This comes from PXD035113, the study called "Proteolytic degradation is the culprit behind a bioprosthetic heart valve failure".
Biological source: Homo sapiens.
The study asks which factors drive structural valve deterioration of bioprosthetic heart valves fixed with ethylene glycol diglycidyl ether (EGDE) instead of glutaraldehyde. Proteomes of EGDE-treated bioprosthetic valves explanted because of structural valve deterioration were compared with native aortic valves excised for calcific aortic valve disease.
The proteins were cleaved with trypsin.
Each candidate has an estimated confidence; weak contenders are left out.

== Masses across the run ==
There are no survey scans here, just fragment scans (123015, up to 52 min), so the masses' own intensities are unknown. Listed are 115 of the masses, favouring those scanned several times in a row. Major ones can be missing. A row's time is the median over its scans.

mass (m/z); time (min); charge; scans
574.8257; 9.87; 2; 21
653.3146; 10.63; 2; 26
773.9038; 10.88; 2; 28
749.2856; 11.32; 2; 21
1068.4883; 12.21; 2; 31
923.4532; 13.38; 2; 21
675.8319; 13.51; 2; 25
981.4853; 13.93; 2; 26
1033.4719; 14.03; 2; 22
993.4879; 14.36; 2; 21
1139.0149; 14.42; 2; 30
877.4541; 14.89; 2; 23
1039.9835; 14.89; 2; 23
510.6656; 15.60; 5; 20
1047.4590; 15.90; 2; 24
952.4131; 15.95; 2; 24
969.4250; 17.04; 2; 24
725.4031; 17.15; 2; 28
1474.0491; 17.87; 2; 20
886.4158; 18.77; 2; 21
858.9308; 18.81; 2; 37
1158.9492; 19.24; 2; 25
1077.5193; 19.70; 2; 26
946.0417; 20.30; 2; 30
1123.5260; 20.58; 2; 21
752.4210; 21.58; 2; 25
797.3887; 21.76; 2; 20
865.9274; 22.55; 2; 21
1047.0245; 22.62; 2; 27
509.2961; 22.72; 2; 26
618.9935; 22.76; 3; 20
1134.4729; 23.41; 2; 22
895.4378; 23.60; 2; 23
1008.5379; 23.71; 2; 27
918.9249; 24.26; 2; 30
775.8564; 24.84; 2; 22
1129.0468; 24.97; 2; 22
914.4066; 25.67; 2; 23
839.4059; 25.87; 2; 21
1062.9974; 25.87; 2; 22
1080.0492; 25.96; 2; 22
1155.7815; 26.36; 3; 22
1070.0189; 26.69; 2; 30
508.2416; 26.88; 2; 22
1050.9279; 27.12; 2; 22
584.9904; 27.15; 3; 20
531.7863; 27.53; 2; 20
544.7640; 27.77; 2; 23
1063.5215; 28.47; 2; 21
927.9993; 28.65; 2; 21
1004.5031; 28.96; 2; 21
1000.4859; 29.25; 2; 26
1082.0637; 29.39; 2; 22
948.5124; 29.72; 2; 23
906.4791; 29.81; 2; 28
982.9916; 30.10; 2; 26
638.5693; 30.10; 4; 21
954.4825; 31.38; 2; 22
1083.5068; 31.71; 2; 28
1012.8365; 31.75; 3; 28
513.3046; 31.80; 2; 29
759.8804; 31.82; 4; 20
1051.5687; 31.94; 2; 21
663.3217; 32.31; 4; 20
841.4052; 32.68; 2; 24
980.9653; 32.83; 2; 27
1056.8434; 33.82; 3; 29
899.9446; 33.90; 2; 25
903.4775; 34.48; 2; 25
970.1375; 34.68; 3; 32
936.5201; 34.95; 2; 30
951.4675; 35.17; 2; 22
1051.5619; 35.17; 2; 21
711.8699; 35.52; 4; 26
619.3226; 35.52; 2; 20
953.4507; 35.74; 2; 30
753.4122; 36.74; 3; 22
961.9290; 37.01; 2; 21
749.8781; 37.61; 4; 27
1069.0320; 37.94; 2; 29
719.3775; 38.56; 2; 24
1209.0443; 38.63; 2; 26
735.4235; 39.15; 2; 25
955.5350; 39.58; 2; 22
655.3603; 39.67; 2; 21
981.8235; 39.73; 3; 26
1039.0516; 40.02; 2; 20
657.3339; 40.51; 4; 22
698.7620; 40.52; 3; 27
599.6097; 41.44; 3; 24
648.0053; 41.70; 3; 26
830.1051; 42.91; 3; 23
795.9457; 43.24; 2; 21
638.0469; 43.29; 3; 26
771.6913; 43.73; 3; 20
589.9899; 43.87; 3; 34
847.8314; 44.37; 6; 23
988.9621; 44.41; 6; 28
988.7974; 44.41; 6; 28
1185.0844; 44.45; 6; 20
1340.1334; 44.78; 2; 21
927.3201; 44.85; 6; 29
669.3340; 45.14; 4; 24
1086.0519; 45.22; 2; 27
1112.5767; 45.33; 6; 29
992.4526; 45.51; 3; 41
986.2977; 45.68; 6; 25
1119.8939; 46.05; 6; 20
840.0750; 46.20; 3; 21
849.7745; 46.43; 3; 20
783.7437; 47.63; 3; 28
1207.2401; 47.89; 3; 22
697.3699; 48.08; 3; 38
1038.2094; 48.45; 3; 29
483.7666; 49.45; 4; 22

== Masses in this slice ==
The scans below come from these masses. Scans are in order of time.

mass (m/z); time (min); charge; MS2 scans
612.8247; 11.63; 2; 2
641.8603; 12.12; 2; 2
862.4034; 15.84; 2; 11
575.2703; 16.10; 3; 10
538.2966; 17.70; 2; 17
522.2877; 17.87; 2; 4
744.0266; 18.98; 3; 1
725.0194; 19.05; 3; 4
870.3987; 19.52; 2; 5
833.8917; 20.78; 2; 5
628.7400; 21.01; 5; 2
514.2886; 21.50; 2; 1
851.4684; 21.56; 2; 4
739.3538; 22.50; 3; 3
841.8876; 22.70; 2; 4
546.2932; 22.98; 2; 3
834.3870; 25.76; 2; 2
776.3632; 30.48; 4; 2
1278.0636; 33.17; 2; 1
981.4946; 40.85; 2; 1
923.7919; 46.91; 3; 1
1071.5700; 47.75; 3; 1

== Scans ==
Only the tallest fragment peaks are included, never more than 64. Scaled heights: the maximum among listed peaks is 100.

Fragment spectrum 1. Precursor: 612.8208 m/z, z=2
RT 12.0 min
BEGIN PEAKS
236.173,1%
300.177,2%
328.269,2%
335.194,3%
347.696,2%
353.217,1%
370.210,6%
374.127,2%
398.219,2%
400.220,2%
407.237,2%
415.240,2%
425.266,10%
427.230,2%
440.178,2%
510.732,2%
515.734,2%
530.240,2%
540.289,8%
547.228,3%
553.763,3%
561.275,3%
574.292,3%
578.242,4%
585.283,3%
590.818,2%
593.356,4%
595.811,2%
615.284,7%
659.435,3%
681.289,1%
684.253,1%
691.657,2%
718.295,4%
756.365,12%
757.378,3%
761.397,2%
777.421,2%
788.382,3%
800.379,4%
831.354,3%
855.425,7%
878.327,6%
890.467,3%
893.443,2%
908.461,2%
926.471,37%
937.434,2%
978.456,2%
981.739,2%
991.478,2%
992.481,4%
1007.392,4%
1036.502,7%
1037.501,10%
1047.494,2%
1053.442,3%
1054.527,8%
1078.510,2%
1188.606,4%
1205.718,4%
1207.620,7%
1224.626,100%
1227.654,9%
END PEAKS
Top candidate: (+57.02)-LQAVTDDHIR
Match confidence: fairly confident
Peak identities:
BEGIN PEAKS
236.173,1% none
300.177,2% none
328.269,2% none
335.194,3% none
347.696,2% none
353.217,1% none
370.210,6% b3
374.127,2% none
398.219,2% none
400.220,2% internal QAVT
407.237,2% none
415.240,2% none
425.266,10% y3
427.230,2% none
440.178,2% none
510.732,2% none
515.734,2% none
530.240,2% none
540.289,8% y4
547.228,3% none
553.763,3% none
561.275,3% none
574.292,3% none
578.242,4% none
585.283,3% none
590.818,2% none
593.356,4% none
595.811,2% none
615.284,7% none
659.435,3% none
681.289,1% none
684.253,1% none
691.657,2% none
718.295,4% none
756.365,12% y6
757.378,3% none
761.397,2% none
777.421,2% none
788.382,3% none
800.379,4% b7
831.354,3% none
855.425,7% y7
878.327,6% none
890.467,3% none
893.443,2% none
908.461,2% y8-H2O
926.471,37% y8
937.434,2% b8
978.456,2% none
981.739,2% none
991.478,2% none
992.481,4% none
1007.392,4% none
1036.502,7% none
1037.501,10% y9-NH3
1047.494,2% none
1053.442,3% none
1054.527,8% y9
1078.510,2% none
1188.606,4% none
1205.718,4% none
1207.620,7% none
1224.626,100% precursor
1227.654,9% none
END PEAKS

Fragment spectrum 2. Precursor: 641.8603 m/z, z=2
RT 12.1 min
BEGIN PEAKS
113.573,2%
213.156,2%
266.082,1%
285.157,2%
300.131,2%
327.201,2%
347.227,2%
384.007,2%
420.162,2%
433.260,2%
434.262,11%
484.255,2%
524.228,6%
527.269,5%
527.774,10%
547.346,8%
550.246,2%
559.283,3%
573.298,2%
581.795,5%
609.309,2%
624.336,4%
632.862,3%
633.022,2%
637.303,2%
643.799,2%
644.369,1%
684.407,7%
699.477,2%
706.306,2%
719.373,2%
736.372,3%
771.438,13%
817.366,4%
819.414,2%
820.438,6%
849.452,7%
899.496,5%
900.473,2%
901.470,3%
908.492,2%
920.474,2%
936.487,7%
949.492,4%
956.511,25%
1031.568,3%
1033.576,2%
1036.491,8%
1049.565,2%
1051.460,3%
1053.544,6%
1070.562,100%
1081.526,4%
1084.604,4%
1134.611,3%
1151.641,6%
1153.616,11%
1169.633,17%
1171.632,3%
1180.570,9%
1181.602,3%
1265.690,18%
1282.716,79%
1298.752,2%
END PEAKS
Top candidate: LVNGQSHISLSK
Match confidence: confident
Peak identities:
BEGIN PEAKS
113.573,2% none
213.156,2% b2
266.082,1% none
285.157,2% none
300.131,2% internal NGQ
327.201,2% b3
347.227,2% y3
384.007,2% none
420.162,2% none
433.260,2% none
434.262,11% y4
484.255,2% none
524.228,6% none
527.269,5% y10-NH3++
527.774,10% none
547.346,8% y5
550.246,2% none
559.283,3% none
573.298,2% none
581.795,5% none
609.309,2% none
624.336,4% none
632.862,3% precursor-H2O++
633.022,2% none
637.303,2% none
643.799,2% none
644.369,1% none
684.407,7% y6
699.477,2% none
706.306,2% none
719.373,2% none
736.372,3% b7
771.438,13% y7
817.366,4% none
819.414,2% none
820.438,6% none
849.452,7% b8
899.496,5% y8
900.473,2% none
901.470,3% none
908.492,2% a9
920.474,2% none
936.487,7% b9
949.492,4% none
956.511,25% y9
1031.568,3% b10-H2O
1033.576,2% none
1036.491,8% none
1049.565,2% b10
1051.460,3% none
1053.544,6% y10-NH3
1070.562,100% y10
1081.526,4% none
1084.604,4% none
1134.611,3% none
1151.641,6% none
1153.616,11% none
1169.633,17% y11
1171.632,3% none
1180.570,9% none
1181.602,3% none
1265.690,18% none
1282.716,79% precursor
1298.752,2% none
END PEAKS

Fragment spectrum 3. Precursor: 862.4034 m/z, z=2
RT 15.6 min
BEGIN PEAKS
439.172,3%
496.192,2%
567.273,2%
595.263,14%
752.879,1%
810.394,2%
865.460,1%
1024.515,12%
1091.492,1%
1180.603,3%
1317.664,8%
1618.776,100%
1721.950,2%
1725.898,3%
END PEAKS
Top candidate: DWHGVPGQVDAAM(+57.02)AGR
Match confidence: doubtful
Peak identities:
BEGIN PEAKS
439.172,3% b3
496.192,2% b4
567.273,2% none
595.263,14% b5
752.879,1% none
810.394,2% none
865.460,1% none
1024.515,12% none
1091.492,1% b10
1180.603,3% none
1317.664,8% none
1618.776,100% none
1721.950,2% none
1725.898,3% none
END PEAKS

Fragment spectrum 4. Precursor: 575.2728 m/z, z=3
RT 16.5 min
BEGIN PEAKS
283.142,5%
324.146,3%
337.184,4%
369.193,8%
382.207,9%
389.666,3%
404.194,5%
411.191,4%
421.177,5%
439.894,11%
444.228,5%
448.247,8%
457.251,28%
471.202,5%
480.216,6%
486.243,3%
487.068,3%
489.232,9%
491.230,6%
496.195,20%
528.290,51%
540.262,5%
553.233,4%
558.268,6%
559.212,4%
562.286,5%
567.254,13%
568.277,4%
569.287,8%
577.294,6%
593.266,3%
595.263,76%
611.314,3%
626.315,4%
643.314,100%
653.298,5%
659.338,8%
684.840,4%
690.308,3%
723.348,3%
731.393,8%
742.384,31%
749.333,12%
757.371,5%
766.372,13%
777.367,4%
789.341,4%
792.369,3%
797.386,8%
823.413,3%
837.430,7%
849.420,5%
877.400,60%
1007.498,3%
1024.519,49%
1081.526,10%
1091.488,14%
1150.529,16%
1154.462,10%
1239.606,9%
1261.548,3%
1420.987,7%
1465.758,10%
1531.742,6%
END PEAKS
Top candidate: DWHGVPGQVDAAM(+57.02)AGR
Match confidence: leaning
Peak identities:
BEGIN PEAKS
283.142,5% internal PGQ
324.146,3% none
337.184,4% none
369.193,8% none
382.207,9% internal VPGQ
389.666,3% none
404.194,5% none
411.191,4% none
421.177,5% none
439.894,11% none
444.228,5% none
448.247,8% none
457.251,28% none
471.202,5% none
480.216,6% b9-NH3++
486.243,3% none
487.068,3% none
489.232,9% none
491.230,6% y4
496.195,20% b4
528.290,51% none
540.262,5% none
553.233,4% none
558.268,6% none
559.212,4% none
562.286,5% y5
567.254,13% none
568.277,4% none
569.287,8% none
577.294,6% none
593.266,3% none
595.263,76% b5
611.314,3% none
626.315,4% none
643.314,100% y13++
653.298,5% none
659.338,8% none
684.840,4% none
690.308,3% none
723.348,3% none
731.393,8% none
742.384,31% none
749.333,12% b7
757.371,5% none
766.372,13% none
777.367,4% none
789.341,4% none
792.369,3% none
797.386,8% none
823.413,3% none
837.430,7% none
849.420,5% none
877.400,60% b8
1007.498,3% none
1024.519,49% none
1081.526,10% none
1091.488,14% b10
1150.529,16% none
1154.462,10% none
1239.606,9% none
1261.548,3% none
1420.987,7% none
1465.758,10% none
1531.742,6% none
END PEAKS

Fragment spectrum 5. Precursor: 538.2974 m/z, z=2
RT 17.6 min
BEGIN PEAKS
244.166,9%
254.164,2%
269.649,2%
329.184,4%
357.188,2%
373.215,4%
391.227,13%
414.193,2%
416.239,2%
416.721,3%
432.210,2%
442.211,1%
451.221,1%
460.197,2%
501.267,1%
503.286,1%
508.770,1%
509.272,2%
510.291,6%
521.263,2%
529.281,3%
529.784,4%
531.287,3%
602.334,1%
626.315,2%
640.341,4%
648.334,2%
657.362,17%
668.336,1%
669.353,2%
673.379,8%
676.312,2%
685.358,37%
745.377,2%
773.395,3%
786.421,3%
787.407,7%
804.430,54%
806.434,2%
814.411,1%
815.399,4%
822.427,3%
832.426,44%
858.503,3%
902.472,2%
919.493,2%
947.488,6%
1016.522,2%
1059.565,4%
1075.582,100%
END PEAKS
Top candidate: RPHFFFPK
Match confidence: confident
Peak identities:
BEGIN PEAKS
244.166,9% y2
254.164,2% b2
269.649,2% b4++
329.184,4% none
357.188,2% none
373.215,4% b3-H2O
391.227,13% b3
414.193,2% none
416.239,2% none
416.721,3% b6++
432.210,2% none
442.211,1% internal FFF
451.221,1% none
460.197,2% none
501.267,1% none
503.286,1% none
508.770,1% none
509.272,2% none
510.291,6% none
521.263,2% b4-NH3
529.281,3% precursor-H2O++
529.784,4% precursor-NH3++
531.287,3% none
602.334,1% none
626.315,2% none
640.341,4% none
648.334,2% none
657.362,17% a5
668.336,1% b5-NH3
669.353,2% none
673.379,8% none
676.312,2% none
685.358,37% b5
745.377,2% none
773.395,3% none
786.421,3% none
787.407,7% none
804.430,54% a6
806.434,2% none
814.411,1% b6-H2O
815.399,4% b6-NH3
822.427,3% y6
832.426,44% b6
858.503,3% none
902.472,2% y7-NH3
919.493,2% y7
947.488,6% none
1016.522,2% none
1059.565,4% none
1075.582,100% precursor
END PEAKS

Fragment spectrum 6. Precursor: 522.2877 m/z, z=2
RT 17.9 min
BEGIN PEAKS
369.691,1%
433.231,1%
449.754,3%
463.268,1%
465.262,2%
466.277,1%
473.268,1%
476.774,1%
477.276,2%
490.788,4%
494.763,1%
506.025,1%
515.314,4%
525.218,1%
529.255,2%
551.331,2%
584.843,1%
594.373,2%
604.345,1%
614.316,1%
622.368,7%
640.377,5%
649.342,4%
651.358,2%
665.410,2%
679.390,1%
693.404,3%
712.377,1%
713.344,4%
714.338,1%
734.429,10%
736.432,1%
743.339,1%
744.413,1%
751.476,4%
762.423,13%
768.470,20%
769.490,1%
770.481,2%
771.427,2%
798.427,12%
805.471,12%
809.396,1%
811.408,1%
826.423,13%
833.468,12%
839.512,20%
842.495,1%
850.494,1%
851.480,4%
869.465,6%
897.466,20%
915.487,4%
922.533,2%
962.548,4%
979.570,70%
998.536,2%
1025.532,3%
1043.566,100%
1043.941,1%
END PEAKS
Top candidate: GM(+15.99)APRPSLAK
Match confidence: confident
Peak identities:
BEGIN PEAKS
369.691,1% none
433.231,1% none
449.754,3% none
463.268,1% none
465.262,2% none
466.277,1% none
473.268,1% none
476.774,1% none
477.276,2% none
490.788,4% none
494.763,1% none
506.025,1% none
515.314,4% y5
525.218,1% none
529.255,2% b5
551.331,2% internal PRPSL
584.843,1% none
594.373,2% none
604.345,1% none
614.316,1% none
622.368,7% internal PRPSLA
640.377,5% none
649.342,4% b7-CH4SO
651.358,2% none
665.410,2% none
679.390,1% none
693.404,3% none
712.377,1% none
713.344,4% b7
714.338,1% none
734.429,10% none
736.432,1% none
743.339,1% none
744.413,1% none
751.476,4% none
762.423,13% b8-CH4SO
768.470,20% y7
769.490,1% none
770.481,2% none
771.427,2% none
798.427,12% a8
805.471,12% none
809.396,1% b8-NH3
811.408,1% none
826.423,13% b8
833.468,12% b9-CH4SO
839.512,20% y8
842.495,1% none
850.494,1% none
851.480,4% none
869.465,6% a9
897.466,20% b9
915.487,4% none
922.533,2% none
962.548,4% none
979.570,70% none
998.536,2% none
1025.532,3% none
1043.566,100% precursor
1043.941,1% none
END PEAKS

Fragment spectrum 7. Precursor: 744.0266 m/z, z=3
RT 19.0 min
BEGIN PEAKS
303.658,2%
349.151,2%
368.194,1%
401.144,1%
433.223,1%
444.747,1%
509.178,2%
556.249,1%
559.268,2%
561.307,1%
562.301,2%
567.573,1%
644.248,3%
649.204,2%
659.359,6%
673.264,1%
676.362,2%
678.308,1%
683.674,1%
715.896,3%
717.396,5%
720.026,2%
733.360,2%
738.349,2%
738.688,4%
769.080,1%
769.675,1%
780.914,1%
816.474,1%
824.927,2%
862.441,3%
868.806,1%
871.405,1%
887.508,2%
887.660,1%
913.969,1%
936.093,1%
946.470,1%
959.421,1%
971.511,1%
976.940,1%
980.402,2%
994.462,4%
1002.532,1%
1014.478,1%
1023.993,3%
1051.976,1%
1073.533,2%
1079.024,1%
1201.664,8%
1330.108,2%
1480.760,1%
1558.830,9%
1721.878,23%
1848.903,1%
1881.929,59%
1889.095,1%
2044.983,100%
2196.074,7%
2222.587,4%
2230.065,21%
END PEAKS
Top candidate: GQYC(+57.02)YELDEK(+57.02)AVRPGYPK
Match confidence: tentative
Could also be: GQYC(+57.02)YELDE(+57.02)KAVRPGYPK (doubtful)
These differ only in where the modification sits.
Peak identities (best match):
BEGIN PEAKS
303.658,2% none
349.151,2% b3
368.194,1% none
401.144,1% none
433.223,1% none
444.747,1% none
509.178,2% b4
556.249,1% none
559.268,2% none
561.307,1% y5
562.301,2% none
567.573,1% none
644.248,3% none
649.204,2% none
659.359,6% none
673.264,1% none
676.362,2% none
678.308,1% none
683.674,1% none
715.896,3% none
717.396,5% y6
720.026,2% none
733.360,2% none
738.349,2% precursor-NH3+++
738.688,4% precursor-NH3+++ isotope
769.080,1% none
769.675,1% none
780.914,1% none
816.474,1% y7
824.927,2% none
862.441,3% none
868.806,1% none
871.405,1% none
887.508,2% y8
887.660,1% none
913.969,1% none
936.093,1% none
946.470,1% none
959.421,1% none
971.511,1% none
976.940,1% none
980.402,2% none
994.462,4% none
1002.532,1% none
1014.478,1% y16-NH3++
1023.993,3% none
1051.976,1% none
1073.533,2% none
1079.024,1% none
1201.664,8% y10
1330.108,2% none
1480.760,1% none
1558.830,9% y13
1721.878,23% y14
1848.903,1% none
1881.929,59% y15
1889.095,1% none
2044.983,100% y16
2196.074,7% none
2222.587,4% none
2230.065,21% precursor
END PEAKS

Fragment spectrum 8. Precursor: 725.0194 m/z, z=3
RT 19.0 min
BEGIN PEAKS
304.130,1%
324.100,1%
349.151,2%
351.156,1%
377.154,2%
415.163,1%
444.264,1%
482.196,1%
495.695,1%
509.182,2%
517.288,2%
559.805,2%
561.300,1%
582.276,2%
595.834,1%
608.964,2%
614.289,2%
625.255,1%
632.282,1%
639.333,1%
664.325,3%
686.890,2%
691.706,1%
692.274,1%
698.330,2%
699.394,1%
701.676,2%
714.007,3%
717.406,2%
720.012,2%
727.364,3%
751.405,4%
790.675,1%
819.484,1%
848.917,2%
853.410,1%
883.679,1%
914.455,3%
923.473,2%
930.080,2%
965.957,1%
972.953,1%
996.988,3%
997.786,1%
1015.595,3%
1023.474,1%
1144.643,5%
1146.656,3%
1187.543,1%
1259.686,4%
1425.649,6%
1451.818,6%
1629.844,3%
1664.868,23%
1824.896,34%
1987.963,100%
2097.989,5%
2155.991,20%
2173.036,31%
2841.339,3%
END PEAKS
Top candidate: GQYC(+57.02)YELDEKAVRPGYPK
Match confidence: confident
Peak identities:
BEGIN PEAKS
304.130,1% none
324.100,1% internal YC(+57.02)
349.151,2% b3
351.156,1% none
377.154,2% none
415.163,1% none
444.264,1% y8++
482.196,1% none
495.695,1% none
509.182,2% b4
517.288,2% none
559.805,2% none
561.300,1% y5
582.276,2% none
595.834,1% none
608.964,2% none
614.289,2% none
625.255,1% none
632.282,1% none
639.333,1% none
664.325,3% none
686.890,2% y12++
691.706,1% none
692.274,1% none
698.330,2% none
699.394,1% none
701.676,2% none
714.007,3% none
717.406,2% y6
720.012,2% none
727.364,3% none
751.405,4% y13++
790.675,1% none
819.484,1% none
848.917,2% none
853.410,1% none
883.679,1% none
914.455,3% none
923.473,2% none
930.080,2% none
965.957,1% none
972.953,1% none
996.988,3% none
997.786,1% none
1015.595,3% none
1023.474,1% none
1144.643,5% y10
1146.656,3% none
1187.543,1% none
1259.686,4% y11
1425.649,6% none
1451.818,6% none
1629.844,3% none
1664.868,23% y14
1824.896,34% y15
1987.963,100% y16
2097.989,5% none
2155.991,20% none
2173.036,31% precursor
2841.339,3% none
END PEAKS

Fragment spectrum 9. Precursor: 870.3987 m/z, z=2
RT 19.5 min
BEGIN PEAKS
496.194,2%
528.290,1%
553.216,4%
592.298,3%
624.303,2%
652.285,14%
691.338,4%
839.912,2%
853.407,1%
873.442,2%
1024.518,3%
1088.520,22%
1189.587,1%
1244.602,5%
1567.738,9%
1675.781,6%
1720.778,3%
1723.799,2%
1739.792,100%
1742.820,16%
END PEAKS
Top candidate: (+57.02)-DWHGVPGQVDAAM(+15.99)AGR
Match confidence: doubtful
Could also be: D(+57.02)WHGVPGQVDAAM(+15.99)AGR (doubtful)
These differ only in where the modification sits.
Peak identities (best match):
BEGIN PEAKS
496.194,2% b3
528.290,1% y6-CH4SO
553.216,4% b4
592.298,3% none
624.303,2% none
652.285,14% b5
691.338,4% y14++
839.912,2% none
853.407,1% none
873.442,2% none
1024.518,3% y11-CH4SO
1088.520,22% y11
1189.587,1% none
1244.602,5% y13
1567.738,9% y15
1675.781,6% none
1720.778,3% none
1723.799,2% none
1739.792,100% precursor
1742.820,16% none
END PEAKS

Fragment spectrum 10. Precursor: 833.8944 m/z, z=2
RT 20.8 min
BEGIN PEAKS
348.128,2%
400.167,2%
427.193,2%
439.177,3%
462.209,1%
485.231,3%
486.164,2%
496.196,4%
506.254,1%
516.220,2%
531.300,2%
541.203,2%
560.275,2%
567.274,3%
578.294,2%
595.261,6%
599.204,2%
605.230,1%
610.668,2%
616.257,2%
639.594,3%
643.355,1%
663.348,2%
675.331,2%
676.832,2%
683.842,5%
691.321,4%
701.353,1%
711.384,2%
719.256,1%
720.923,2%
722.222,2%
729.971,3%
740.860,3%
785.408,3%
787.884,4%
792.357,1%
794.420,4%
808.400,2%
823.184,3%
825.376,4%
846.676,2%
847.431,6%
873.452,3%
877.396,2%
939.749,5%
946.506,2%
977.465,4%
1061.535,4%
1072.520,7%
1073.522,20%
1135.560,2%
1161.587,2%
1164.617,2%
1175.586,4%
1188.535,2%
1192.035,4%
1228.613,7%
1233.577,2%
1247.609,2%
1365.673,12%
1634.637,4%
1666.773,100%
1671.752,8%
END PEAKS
Top candidate: DWHGVPGQVDAAMAGR
Match confidence: fairly confident
Peak identities:
BEGIN PEAKS
348.128,2% none
400.167,2% none
427.193,2% none
439.177,3% b3
462.209,1% none
485.231,3% none
486.164,2% none
496.196,4% b4
506.254,1% none
516.220,2% none
531.300,2% none
541.203,2% none
560.275,2% none
567.274,3% none
578.294,2% none
595.261,6% b5
599.204,2% none
605.230,1% none
610.668,2% none
616.257,2% none
639.594,3% none
643.355,1% none
663.348,2% none
675.331,2% none
676.832,2% none
683.842,5% none
691.321,4% y7
701.353,1% none
711.384,2% none
719.256,1% none
720.923,2% none
722.222,2% none
729.971,3% none
740.860,3% none
785.408,3% none
787.884,4% none
792.357,1% none
794.420,4% none
808.400,2% none
823.184,3% none
825.376,4% precursor-NH3++
846.676,2% none
847.431,6% none
873.452,3% none
877.396,2% b8
939.749,5% none
946.506,2% none
977.465,4% none
1061.535,4% none
1072.520,7% y11
1073.522,20% none
1135.560,2% none
1161.587,2% none
1164.617,2% none
1175.586,4% none
1188.535,2% none
1192.035,4% none
1228.613,7% y13
1233.577,2% b12
1247.609,2% none
1365.673,12% y14
1634.637,4% none
1666.773,100% precursor
1671.752,8% none
END PEAKS

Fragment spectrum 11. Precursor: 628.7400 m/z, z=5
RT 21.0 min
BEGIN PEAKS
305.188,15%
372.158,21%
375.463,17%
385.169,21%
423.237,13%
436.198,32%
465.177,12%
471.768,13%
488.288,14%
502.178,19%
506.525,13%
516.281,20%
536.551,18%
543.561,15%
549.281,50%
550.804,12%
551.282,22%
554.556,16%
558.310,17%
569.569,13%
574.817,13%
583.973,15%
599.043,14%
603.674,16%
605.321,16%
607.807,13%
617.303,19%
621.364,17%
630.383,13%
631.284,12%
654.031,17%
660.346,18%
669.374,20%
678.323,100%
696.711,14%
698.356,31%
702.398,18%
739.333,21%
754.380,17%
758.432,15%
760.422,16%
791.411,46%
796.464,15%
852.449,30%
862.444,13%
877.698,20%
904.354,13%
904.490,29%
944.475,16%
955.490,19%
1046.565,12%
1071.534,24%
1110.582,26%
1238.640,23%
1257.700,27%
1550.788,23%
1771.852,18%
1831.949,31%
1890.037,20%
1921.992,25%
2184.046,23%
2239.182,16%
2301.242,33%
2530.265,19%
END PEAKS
Top candidate: VTIKPAPETEKRPQDAKNTMILEIC(+57.02)TR
Match confidence: fairly confident
Peak identities:
BEGIN PEAKS
305.188,15% none
372.158,21% none
375.463,17% none
385.169,21% none
423.237,13% none
436.198,32% y3
465.177,12% none
471.768,13% none
488.288,14% none
502.178,19% none
506.525,13% none
516.281,20% none
536.551,18% none
543.561,15% none
549.281,50% y4
550.804,12% none
551.282,22% none
554.556,16% none
558.310,17% none
569.569,13% none
574.817,13% none
583.973,15% none
599.043,14% none
603.674,16% none
605.321,16% none
607.807,13% none
617.303,19% y10-NH3++
621.364,17% none
630.383,13% none
631.284,12% none
654.031,17% none
660.346,18% none
669.374,20% none
678.323,100% y5
696.711,14% none
698.356,31% none
702.398,18% none
739.333,21% none
754.380,17% none
758.432,15% none
760.422,16% none
791.411,46% y6
796.464,15% none
852.449,30% none
862.444,13% none
877.698,20% none
904.354,13% none
904.490,29% y7
944.475,16% none
955.490,19% b25+++
1046.565,12% none
1071.534,24% none
1110.582,26% none
1238.640,23% none
1257.700,27% none
1550.788,23% none
1771.852,18% none
1831.949,31% none
1890.037,20% b17
1921.992,25% none
2184.046,23% none
2239.182,16% none
2301.242,33% none
2530.265,19% y21
END PEAKS

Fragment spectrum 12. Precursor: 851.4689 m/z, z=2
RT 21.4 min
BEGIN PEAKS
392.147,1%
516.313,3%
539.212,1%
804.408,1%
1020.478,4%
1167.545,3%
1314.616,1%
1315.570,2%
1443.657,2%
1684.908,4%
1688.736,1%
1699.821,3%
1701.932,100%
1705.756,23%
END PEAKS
Top candidate: (+57.02)-NVKSLEKVC(+57.02)ADLIR
Match confidence: doubtful
Could also be: NVK(+57.02)SLEKVC(+57.02)ADLIR (doubtful); NVKSLEK(+57.02)VC(+57.02)ADLIR (doubtful)
These differ only in where the modification sits.
Peak identities (best match):
BEGIN PEAKS
392.147,1% none
516.313,3% y4
539.212,1% none
804.408,1% none
1020.478,4% none
1167.545,3% none
1314.616,1% none
1315.570,2% none
1443.657,2% none
1684.908,4% none
1688.736,1% none
1699.821,3% none
1701.932,100% precursor
1705.756,23% none
END PEAKS

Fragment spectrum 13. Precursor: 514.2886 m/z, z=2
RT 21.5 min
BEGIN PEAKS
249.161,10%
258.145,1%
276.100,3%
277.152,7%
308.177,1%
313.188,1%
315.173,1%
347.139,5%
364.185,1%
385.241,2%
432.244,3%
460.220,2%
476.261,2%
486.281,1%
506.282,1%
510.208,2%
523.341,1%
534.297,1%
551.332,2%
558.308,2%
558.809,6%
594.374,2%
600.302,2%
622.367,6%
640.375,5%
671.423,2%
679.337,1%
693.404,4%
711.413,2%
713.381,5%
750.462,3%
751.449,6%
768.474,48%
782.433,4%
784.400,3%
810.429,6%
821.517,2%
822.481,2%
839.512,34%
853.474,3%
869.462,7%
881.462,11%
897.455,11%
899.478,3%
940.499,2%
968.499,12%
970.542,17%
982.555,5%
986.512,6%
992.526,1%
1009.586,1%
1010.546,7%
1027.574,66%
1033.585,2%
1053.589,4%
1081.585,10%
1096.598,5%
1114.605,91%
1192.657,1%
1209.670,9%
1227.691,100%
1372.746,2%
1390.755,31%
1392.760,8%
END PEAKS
Relative to scan 6, the neutral mass is about 16.00 Da lighter. The peaks in common include that scan's y7 and y8. Moved by the same mass: that scan's b8 to 810.429, b9 to 881.462.
Top candidate: GMAPRPSLAK
Match confidence: confident
Peak identities:
BEGIN PEAKS
249.161,10% y5-H2O++
258.145,1% none
276.100,3% none
277.152,7% none
308.177,1% none
313.188,1% none
315.173,1% none
347.139,5% none
364.185,1% none
385.241,2% none
432.244,3% none
460.220,2% none
476.261,2% none
486.281,1% none
506.282,1% none
510.208,2% none
523.341,1% none
534.297,1% none
551.332,2% internal PRPSL
558.308,2% none
558.809,6% none
594.374,2% none
600.302,2% none
622.367,6% internal PRPSLA
640.375,5% none
671.423,2% y6
679.337,1% b7-H2O
693.404,4% none
711.413,2% none
713.381,5% none
750.462,3% y7-H2O
751.449,6% y7-NH3
768.474,48% y7
782.433,4% a8
784.400,3% none
810.429,6% b8
821.517,2% none
822.481,2% y8-NH3
839.512,34% y8
853.474,3% a9
869.462,7% none
881.462,11% b9
897.455,11% none
899.478,3% none
940.499,2% none
968.499,12% none
970.542,17% y9
982.555,5% none
986.512,6% none
992.526,1% none
1009.586,1% none
1010.546,7% none
1027.574,66% precursor
1033.585,2% none
1053.589,4% none
1081.585,10% none
1096.598,5% none
1114.605,91% none
1192.657,1% none
1209.670,9% none
1227.691,100% none
1372.746,2% none
1390.755,31% none
1392.760,8% none
END PEAKS

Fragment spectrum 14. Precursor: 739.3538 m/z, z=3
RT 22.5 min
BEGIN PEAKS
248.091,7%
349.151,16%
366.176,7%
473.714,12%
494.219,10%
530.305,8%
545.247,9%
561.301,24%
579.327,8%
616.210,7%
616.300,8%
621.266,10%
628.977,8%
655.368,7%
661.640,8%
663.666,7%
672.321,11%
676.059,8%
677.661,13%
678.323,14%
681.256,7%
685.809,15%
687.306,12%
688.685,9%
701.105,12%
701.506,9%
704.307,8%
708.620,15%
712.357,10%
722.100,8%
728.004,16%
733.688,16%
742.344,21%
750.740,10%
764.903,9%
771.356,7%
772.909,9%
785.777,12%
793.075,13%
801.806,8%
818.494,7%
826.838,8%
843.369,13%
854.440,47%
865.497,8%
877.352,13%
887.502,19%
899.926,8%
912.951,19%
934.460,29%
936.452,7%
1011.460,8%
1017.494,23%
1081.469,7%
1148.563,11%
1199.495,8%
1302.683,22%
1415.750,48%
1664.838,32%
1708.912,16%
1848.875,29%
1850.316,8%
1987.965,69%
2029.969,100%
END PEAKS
Top candidate: GQYC(+57.02)YELDEK(+43.01)AVRPGYPK
Match confidence: tentative
Peak identities:
BEGIN PEAKS
248.091,7% none
349.151,16% b3
366.176,7% none
473.714,12% none
494.219,10% none
530.305,8% none
545.247,9% none
561.301,24% y5
579.327,8% none
616.210,7% internal YC(+57.02)YE
616.300,8% none
621.266,10% none
628.977,8% none
655.368,7% none
661.640,8% none
663.666,7% none
672.321,11% none
676.059,8% none
677.661,13% y16+++
678.323,14% none
681.256,7% none
685.809,15% none
687.306,12% none
688.685,9% none
701.105,12% none
701.506,9% none
704.307,8% none
708.620,15% none
712.357,10% none
722.100,8% none
728.004,16% none
733.688,16% precursor-NH3+++
742.344,21% none
750.740,10% none
764.903,9% none
771.356,7% none
772.909,9% y13++
785.777,12% none
793.075,13% none
801.806,8% none
818.494,7% none
826.838,8% none
843.369,13% none
854.440,47% y14++
865.497,8% none
877.352,13% none
887.502,19% y8
899.926,8% none
912.951,19% none
934.460,29% y15++
936.452,7% none
1011.460,8% none
1017.494,23% none
1081.469,7% none
1148.563,11% none
1199.495,8% none
1302.683,22% y11
1415.750,48% y12
1664.838,32% none
1708.912,16% none
1848.875,29% none
1850.316,8% none
1987.965,69% none
2029.969,100% none
END PEAKS

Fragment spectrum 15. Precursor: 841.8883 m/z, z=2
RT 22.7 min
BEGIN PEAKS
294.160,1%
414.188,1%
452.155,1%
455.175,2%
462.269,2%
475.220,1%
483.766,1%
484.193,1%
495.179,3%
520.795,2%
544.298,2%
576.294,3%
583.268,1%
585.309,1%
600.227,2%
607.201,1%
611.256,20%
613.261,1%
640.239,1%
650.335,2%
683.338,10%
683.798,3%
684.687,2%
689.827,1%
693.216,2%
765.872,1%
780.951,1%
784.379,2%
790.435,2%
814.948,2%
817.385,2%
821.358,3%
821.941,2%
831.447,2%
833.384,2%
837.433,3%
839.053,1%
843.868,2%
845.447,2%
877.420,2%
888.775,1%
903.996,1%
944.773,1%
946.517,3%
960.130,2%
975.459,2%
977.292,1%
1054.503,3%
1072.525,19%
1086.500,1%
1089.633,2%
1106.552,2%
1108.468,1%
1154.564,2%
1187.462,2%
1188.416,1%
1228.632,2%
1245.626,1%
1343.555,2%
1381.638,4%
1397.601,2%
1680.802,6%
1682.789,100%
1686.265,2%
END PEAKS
Top candidate: DW(+15.99)HGVPGQVDAAMAGR
Match confidence: tentative
Peak identities:
BEGIN PEAKS
294.160,1% none
414.188,1% none
452.155,1% none
455.175,2% b3
462.269,2% none
475.220,1% none
483.766,1% none
484.193,1% none
495.179,3% none
520.795,2% none
544.298,2% none
576.294,3% y6
583.268,1% a5
585.309,1% none
600.227,2% none
607.201,1% none
611.256,20% b5
613.261,1% none
640.239,1% none
650.335,2% none
683.338,10% y14++
683.798,3% none
684.687,2% none
689.827,1% none
693.216,2% none
765.872,1% none
780.951,1% none
784.379,2% y15++
790.435,2% none
814.948,2% none
817.385,2% none
821.358,3% none
821.941,2% none
831.447,2% none
833.384,2% precursor-NH3++
837.433,3% none
839.053,1% none
843.868,2% none
845.447,2% none
877.420,2% none
888.775,1% none
903.996,1% none
944.773,1% none
946.517,3% none
960.130,2% none
975.459,2% y10
977.292,1% none
1054.503,3% y11-H2O
1072.525,19% y11
1086.500,1% none
1089.633,2% none
1106.552,2% none
1108.468,1% none
1154.564,2% y12-NH3
1187.462,2% none
1188.416,1% none
1228.632,2% y13
1245.626,1% none
1343.555,2% none
1381.638,4% none
1397.601,2% none
1680.802,6% none
1682.789,100% none
1686.265,2% none
END PEAKS

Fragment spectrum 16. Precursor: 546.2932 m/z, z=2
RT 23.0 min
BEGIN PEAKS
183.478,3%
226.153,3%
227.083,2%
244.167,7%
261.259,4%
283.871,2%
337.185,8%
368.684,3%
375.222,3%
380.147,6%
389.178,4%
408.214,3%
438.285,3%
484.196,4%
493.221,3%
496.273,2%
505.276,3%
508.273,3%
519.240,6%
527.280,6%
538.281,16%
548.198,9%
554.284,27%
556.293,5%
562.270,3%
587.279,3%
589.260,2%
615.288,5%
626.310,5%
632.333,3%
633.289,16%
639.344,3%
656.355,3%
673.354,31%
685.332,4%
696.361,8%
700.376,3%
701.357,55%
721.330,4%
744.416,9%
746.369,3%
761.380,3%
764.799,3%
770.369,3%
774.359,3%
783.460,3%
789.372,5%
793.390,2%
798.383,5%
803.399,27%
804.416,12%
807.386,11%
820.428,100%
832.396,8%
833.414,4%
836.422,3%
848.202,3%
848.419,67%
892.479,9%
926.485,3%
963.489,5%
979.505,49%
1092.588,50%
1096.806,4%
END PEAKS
Top candidate: unidentified

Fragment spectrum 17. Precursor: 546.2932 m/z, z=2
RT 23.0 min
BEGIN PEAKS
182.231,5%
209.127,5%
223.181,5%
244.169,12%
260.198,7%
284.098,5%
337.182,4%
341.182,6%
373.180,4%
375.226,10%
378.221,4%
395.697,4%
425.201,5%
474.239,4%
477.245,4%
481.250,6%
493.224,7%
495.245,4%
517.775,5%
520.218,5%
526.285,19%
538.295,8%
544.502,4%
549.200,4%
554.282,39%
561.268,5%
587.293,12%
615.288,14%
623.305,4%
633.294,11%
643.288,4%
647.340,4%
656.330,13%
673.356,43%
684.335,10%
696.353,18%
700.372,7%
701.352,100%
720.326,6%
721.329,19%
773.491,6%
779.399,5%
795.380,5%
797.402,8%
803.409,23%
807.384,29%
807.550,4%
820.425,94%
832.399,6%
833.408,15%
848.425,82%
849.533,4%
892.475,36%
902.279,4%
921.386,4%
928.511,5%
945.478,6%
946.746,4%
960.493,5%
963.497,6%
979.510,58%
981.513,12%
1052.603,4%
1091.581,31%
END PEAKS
Top candidate: no peptide assigned

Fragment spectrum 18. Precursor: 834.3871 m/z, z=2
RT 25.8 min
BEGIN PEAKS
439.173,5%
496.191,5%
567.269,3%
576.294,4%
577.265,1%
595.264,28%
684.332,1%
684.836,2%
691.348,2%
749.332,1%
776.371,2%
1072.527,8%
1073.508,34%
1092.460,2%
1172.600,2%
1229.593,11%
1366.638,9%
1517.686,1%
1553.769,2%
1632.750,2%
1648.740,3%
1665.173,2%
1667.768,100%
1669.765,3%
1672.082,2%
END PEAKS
Top candidate: DWHGVPGQ(+0.98)VDAAMAGR
Match confidence: tentative
Peak identities:
BEGIN PEAKS
439.173,5% b3
496.191,5% b4
567.269,3% a5
576.294,4% y6
577.265,1% none
595.264,28% b5
684.332,1% none
684.836,2% none
691.348,2% none
749.332,1% b7
776.371,2% none
1072.527,8% none
1073.508,34% y11
1092.460,2% b10
1172.600,2% none
1229.593,11% y13
1366.638,9% y14
1517.686,1% none
1553.769,2% none
1632.750,2% none
1648.740,3% none
1665.173,2% none
1667.768,100% precursor
1669.765,3% none
1672.082,2% none
END PEAKS

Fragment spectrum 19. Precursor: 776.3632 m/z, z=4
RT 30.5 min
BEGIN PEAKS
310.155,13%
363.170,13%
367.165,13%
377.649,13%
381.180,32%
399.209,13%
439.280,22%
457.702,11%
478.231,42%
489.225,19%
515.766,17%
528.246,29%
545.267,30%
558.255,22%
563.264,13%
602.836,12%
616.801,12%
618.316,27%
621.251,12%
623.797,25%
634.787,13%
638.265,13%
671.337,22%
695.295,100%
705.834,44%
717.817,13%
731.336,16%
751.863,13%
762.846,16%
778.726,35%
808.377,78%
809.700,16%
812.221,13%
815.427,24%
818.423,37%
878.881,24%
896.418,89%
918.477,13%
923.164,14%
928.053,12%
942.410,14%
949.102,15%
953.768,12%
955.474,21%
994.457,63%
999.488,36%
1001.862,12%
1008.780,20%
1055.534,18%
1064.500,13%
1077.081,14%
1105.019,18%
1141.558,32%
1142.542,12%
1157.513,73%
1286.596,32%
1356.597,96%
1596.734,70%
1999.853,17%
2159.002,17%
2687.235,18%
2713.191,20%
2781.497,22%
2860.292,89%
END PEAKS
Top candidate: ELSSFIDKGQELC(+57.02)ADYSENTFTEYKK
Match confidence: tentative
Peak identities:
BEGIN PEAKS
310.155,13% none
363.170,13% none
367.165,13% none
377.649,13% none
381.180,32% none
399.209,13% y6-H2O++
439.280,22% none
457.702,11% none
478.231,42% none
489.225,19% none
515.766,17% y8++
528.246,29% none
545.267,30% none
558.255,22% none
563.264,13% none
602.836,12% none
616.801,12% none
618.316,27% none
621.251,12% none
623.797,25% y10++
634.787,13% none
638.265,13% none
671.337,22% none
695.295,100% none
705.834,44% none
717.817,13% none
731.336,16% none
751.863,13% none
762.846,16% y12++
778.726,35% none
808.377,78% none
809.700,16% none
812.221,13% none
815.427,24% y6
818.423,37% none
878.881,24% none
896.418,89% none
918.477,13% none
923.164,14% none
928.053,12% none
942.410,14% none
949.102,15% none
953.768,12% none
955.474,21% none
994.457,63% none
999.488,36% none
1001.862,12% none
1008.780,20% none
1055.534,18% none
1064.500,13% none
1077.081,14% none
1105.019,18% none
1141.558,32% y9-H2O
1142.542,12% y9-NH3
1157.513,73% none
1286.596,32% none
1356.597,96% none
1596.734,70% none
1999.853,17% none
2159.002,17% none
2687.235,18% none
2713.191,20% none
2781.497,22% none
2860.292,89% y24
END PEAKS

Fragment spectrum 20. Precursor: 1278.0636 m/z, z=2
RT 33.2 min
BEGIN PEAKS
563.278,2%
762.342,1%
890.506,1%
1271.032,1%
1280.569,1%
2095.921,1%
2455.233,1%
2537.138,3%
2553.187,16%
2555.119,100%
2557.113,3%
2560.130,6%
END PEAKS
Top candidate: C(+57.02)VEADC(+57.02)GQMQEELDLTISAETR
Match confidence: tentative
Peak identities:
BEGIN PEAKS
563.278,2% y5
762.342,1% none
890.506,1% y8
1271.032,1% none
1280.569,1% none
2095.921,1% y18
2455.233,1% none
2537.138,3% none
2553.187,16% none
2555.119,100% precursor
2557.113,3% none
2560.130,6% none
END PEAKS

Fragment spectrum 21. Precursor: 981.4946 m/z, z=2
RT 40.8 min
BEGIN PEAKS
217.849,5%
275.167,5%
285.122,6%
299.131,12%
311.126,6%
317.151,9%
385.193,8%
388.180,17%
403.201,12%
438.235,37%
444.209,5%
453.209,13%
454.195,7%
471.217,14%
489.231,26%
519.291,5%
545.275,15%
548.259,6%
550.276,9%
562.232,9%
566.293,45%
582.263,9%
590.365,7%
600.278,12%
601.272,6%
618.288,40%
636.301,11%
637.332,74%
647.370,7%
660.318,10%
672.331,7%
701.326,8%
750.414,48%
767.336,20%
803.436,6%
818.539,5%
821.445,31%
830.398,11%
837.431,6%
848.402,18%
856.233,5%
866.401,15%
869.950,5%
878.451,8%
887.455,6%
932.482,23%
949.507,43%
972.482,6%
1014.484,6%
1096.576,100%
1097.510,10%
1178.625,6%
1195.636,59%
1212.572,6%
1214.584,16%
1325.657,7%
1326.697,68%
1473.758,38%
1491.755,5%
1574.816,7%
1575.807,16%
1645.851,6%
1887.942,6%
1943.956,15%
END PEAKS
Top candidate: STQATFMVFQALAQYQK
Match confidence: confident
Peak identities:
BEGIN PEAKS
217.849,5% none
275.167,5% y2
285.122,6% none
299.131,12% b3-H2O
311.126,6% none
317.151,9% b3
385.193,8% none
388.180,17% b4
403.201,12% none
438.235,37% y3
444.209,5% none
453.209,13% none
454.195,7% none
471.217,14% b5-H2O
489.231,26% b5
519.291,5% none
545.275,15% none
548.259,6% none
550.276,9% none
562.232,9% none
566.293,45% y4
582.263,9% none
590.365,7% none
600.278,12% none
601.272,6% none
618.288,40% b6-H2O
636.301,11% b6
637.332,74% y5
647.370,7% none
660.318,10% none
672.331,7% none
701.326,8% none
750.414,48% y6
767.336,20% b7
803.436,6% none
818.539,5% none
821.445,31% y7
830.398,11% none
837.431,6% none
848.402,18% b8-H2O
856.233,5% none
866.401,15% b8
869.950,5% none
878.451,8% y15-H2O++
887.455,6% y15++
932.482,23% y8-NH3
949.507,43% y8
972.482,6% precursor-H2O++
1014.484,6% none
1096.576,100% y9
1097.510,10% none
1178.625,6% y10-NH3
1195.636,59% y10
1212.572,6% b11
1214.584,16% none
1325.657,7% b12
1326.697,68% y11
1473.758,38% y12
1491.755,5% none
1574.816,7% y13
1575.807,16% none
1645.851,6% y14
1887.942,6% none
1943.956,15% none
END PEAKS

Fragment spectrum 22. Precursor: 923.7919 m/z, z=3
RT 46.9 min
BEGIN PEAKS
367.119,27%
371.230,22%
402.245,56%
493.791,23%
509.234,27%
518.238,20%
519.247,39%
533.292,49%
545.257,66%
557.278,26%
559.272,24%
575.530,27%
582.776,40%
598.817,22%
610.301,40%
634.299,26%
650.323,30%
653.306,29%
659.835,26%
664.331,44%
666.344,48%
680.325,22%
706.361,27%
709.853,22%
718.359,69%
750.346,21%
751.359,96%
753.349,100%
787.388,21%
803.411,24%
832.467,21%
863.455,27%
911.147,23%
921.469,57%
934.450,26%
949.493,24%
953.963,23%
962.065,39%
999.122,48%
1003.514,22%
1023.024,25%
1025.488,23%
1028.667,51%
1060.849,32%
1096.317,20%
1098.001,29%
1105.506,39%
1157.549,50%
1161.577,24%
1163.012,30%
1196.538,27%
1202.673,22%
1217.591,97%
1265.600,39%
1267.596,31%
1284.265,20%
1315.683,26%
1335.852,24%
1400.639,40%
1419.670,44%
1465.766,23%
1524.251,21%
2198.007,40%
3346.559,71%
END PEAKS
Top candidate: AVPSTFSWLDTVTVTQDGLSMMINR
Match confidence: fairly confident
Peak identities:
BEGIN PEAKS
367.119,27% none
371.230,22% none
402.245,56% y3
493.791,23% none
509.234,27% none
518.238,20% none
519.247,39% none
533.292,49% y4
545.257,66% none
557.278,26% none
559.272,24% none
575.530,27% none
582.776,40% y10++
598.817,22% none
610.301,40% none
634.299,26% none
650.323,30% none
653.306,29% none
659.835,26% none
664.331,44% y5
666.344,48% none
680.325,22% none
706.361,27% none
709.853,22% none
718.359,69% none
750.346,21% none
751.359,96% y6
753.349,100% none
787.388,21% none
803.411,24% none
832.467,21% none
863.455,27% none
911.147,23% none
921.469,57% y8
934.450,26% none
949.493,24% none
953.963,23% none
962.065,39% none
999.122,48% none
1003.514,22% none
1023.024,25% none
1025.488,23% none
1028.667,51% none
1060.849,32% none
1096.317,20% none
1098.001,29% none
1105.506,39% none
1157.549,50% y20++
1161.577,24% none
1163.012,30% none
1196.538,27% none
1202.673,22% none
1217.591,97% none
1265.600,39% y11
1267.596,31% none
1284.265,20% none
1315.683,26% none
1335.852,24% none
1400.639,40% none
1419.670,44% none
1465.766,23% none
1524.251,21% none
2198.007,40% none
3346.559,71% none
END PEAKS

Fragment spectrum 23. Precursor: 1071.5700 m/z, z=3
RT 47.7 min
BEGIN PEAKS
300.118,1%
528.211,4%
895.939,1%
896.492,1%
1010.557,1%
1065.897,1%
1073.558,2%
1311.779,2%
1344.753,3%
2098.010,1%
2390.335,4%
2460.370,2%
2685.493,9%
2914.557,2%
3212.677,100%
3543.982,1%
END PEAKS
Top candidate: PSDPMPQAPALWIETTAYALLHLLLHEGK
Match confidence: tentative
Peak identities:
BEGIN PEAKS
300.118,1% b3
528.211,4% b5
895.939,1% none
896.492,1% y16-NH3++
1010.557,1% none
1065.897,1% precursor-NH3+++
1073.558,2% none
1311.779,2% none
1344.753,3% none
2098.010,1% none
2390.335,4% none
2460.370,2% y22
2685.493,9% y24
2914.557,2% none
3212.677,100% precursor
3543.982,1% none
END PEAKS

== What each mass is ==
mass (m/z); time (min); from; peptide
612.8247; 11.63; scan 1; (+57.02)-LQAVTDDHIR
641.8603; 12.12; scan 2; LVNGQSHISLSK
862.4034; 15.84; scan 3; DWHGVPGQVDAAM(+57.02)AGR (only a guess)
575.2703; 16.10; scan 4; DWHGVPGQVDAAM(+57.02)AGR (uncertain)
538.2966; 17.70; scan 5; RPHFFFPK
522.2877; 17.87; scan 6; GM(+15.99)APRPSLAK
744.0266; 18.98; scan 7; GQYC(+57.02)YELDEK(+57.02)AVRPGYPK (only a guess)
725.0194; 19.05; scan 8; GQYC(+57.02)YELDEKAVRPGYPK
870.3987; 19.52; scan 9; (+57.02)-DWHGVPGQVDAAM(+15.99)AGR (only a guess)
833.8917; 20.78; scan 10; DWHGVPGQVDAAMAGR
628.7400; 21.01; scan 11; VTIKPAPETEKRPQDAKNTMILEIC(+57.02)TR
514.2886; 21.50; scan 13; GMAPRPSLAK
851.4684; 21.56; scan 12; (+57.02)-NVKSLEKVC(+57.02)ADLIR (only a guess)
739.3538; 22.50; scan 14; GQYC(+57.02)YELDEK(+43.01)AVRPGYPK (only a guess)
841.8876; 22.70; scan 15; DW(+15.99)HGVPGQVDAAMAGR (only a guess)
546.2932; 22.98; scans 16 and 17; not assigned
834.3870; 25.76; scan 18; DWHGVPGQ(+0.98)VDAAMAGR (only a guess)
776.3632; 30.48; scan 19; ELSSFIDKGQELC(+57.02)ADYSENTFTEYKK (uncertain)
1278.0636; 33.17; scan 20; C(+57.02)VEADC(+57.02)GQMQEELDLTISAETR (uncertain)
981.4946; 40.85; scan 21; STQATFMVFQALAQYQK
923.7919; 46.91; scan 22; AVPSTFSWLDTVTVTQDGLSMMINR
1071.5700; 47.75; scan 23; PSDPMPQAPALWIETTAYALLHLLLHEGK (uncertain)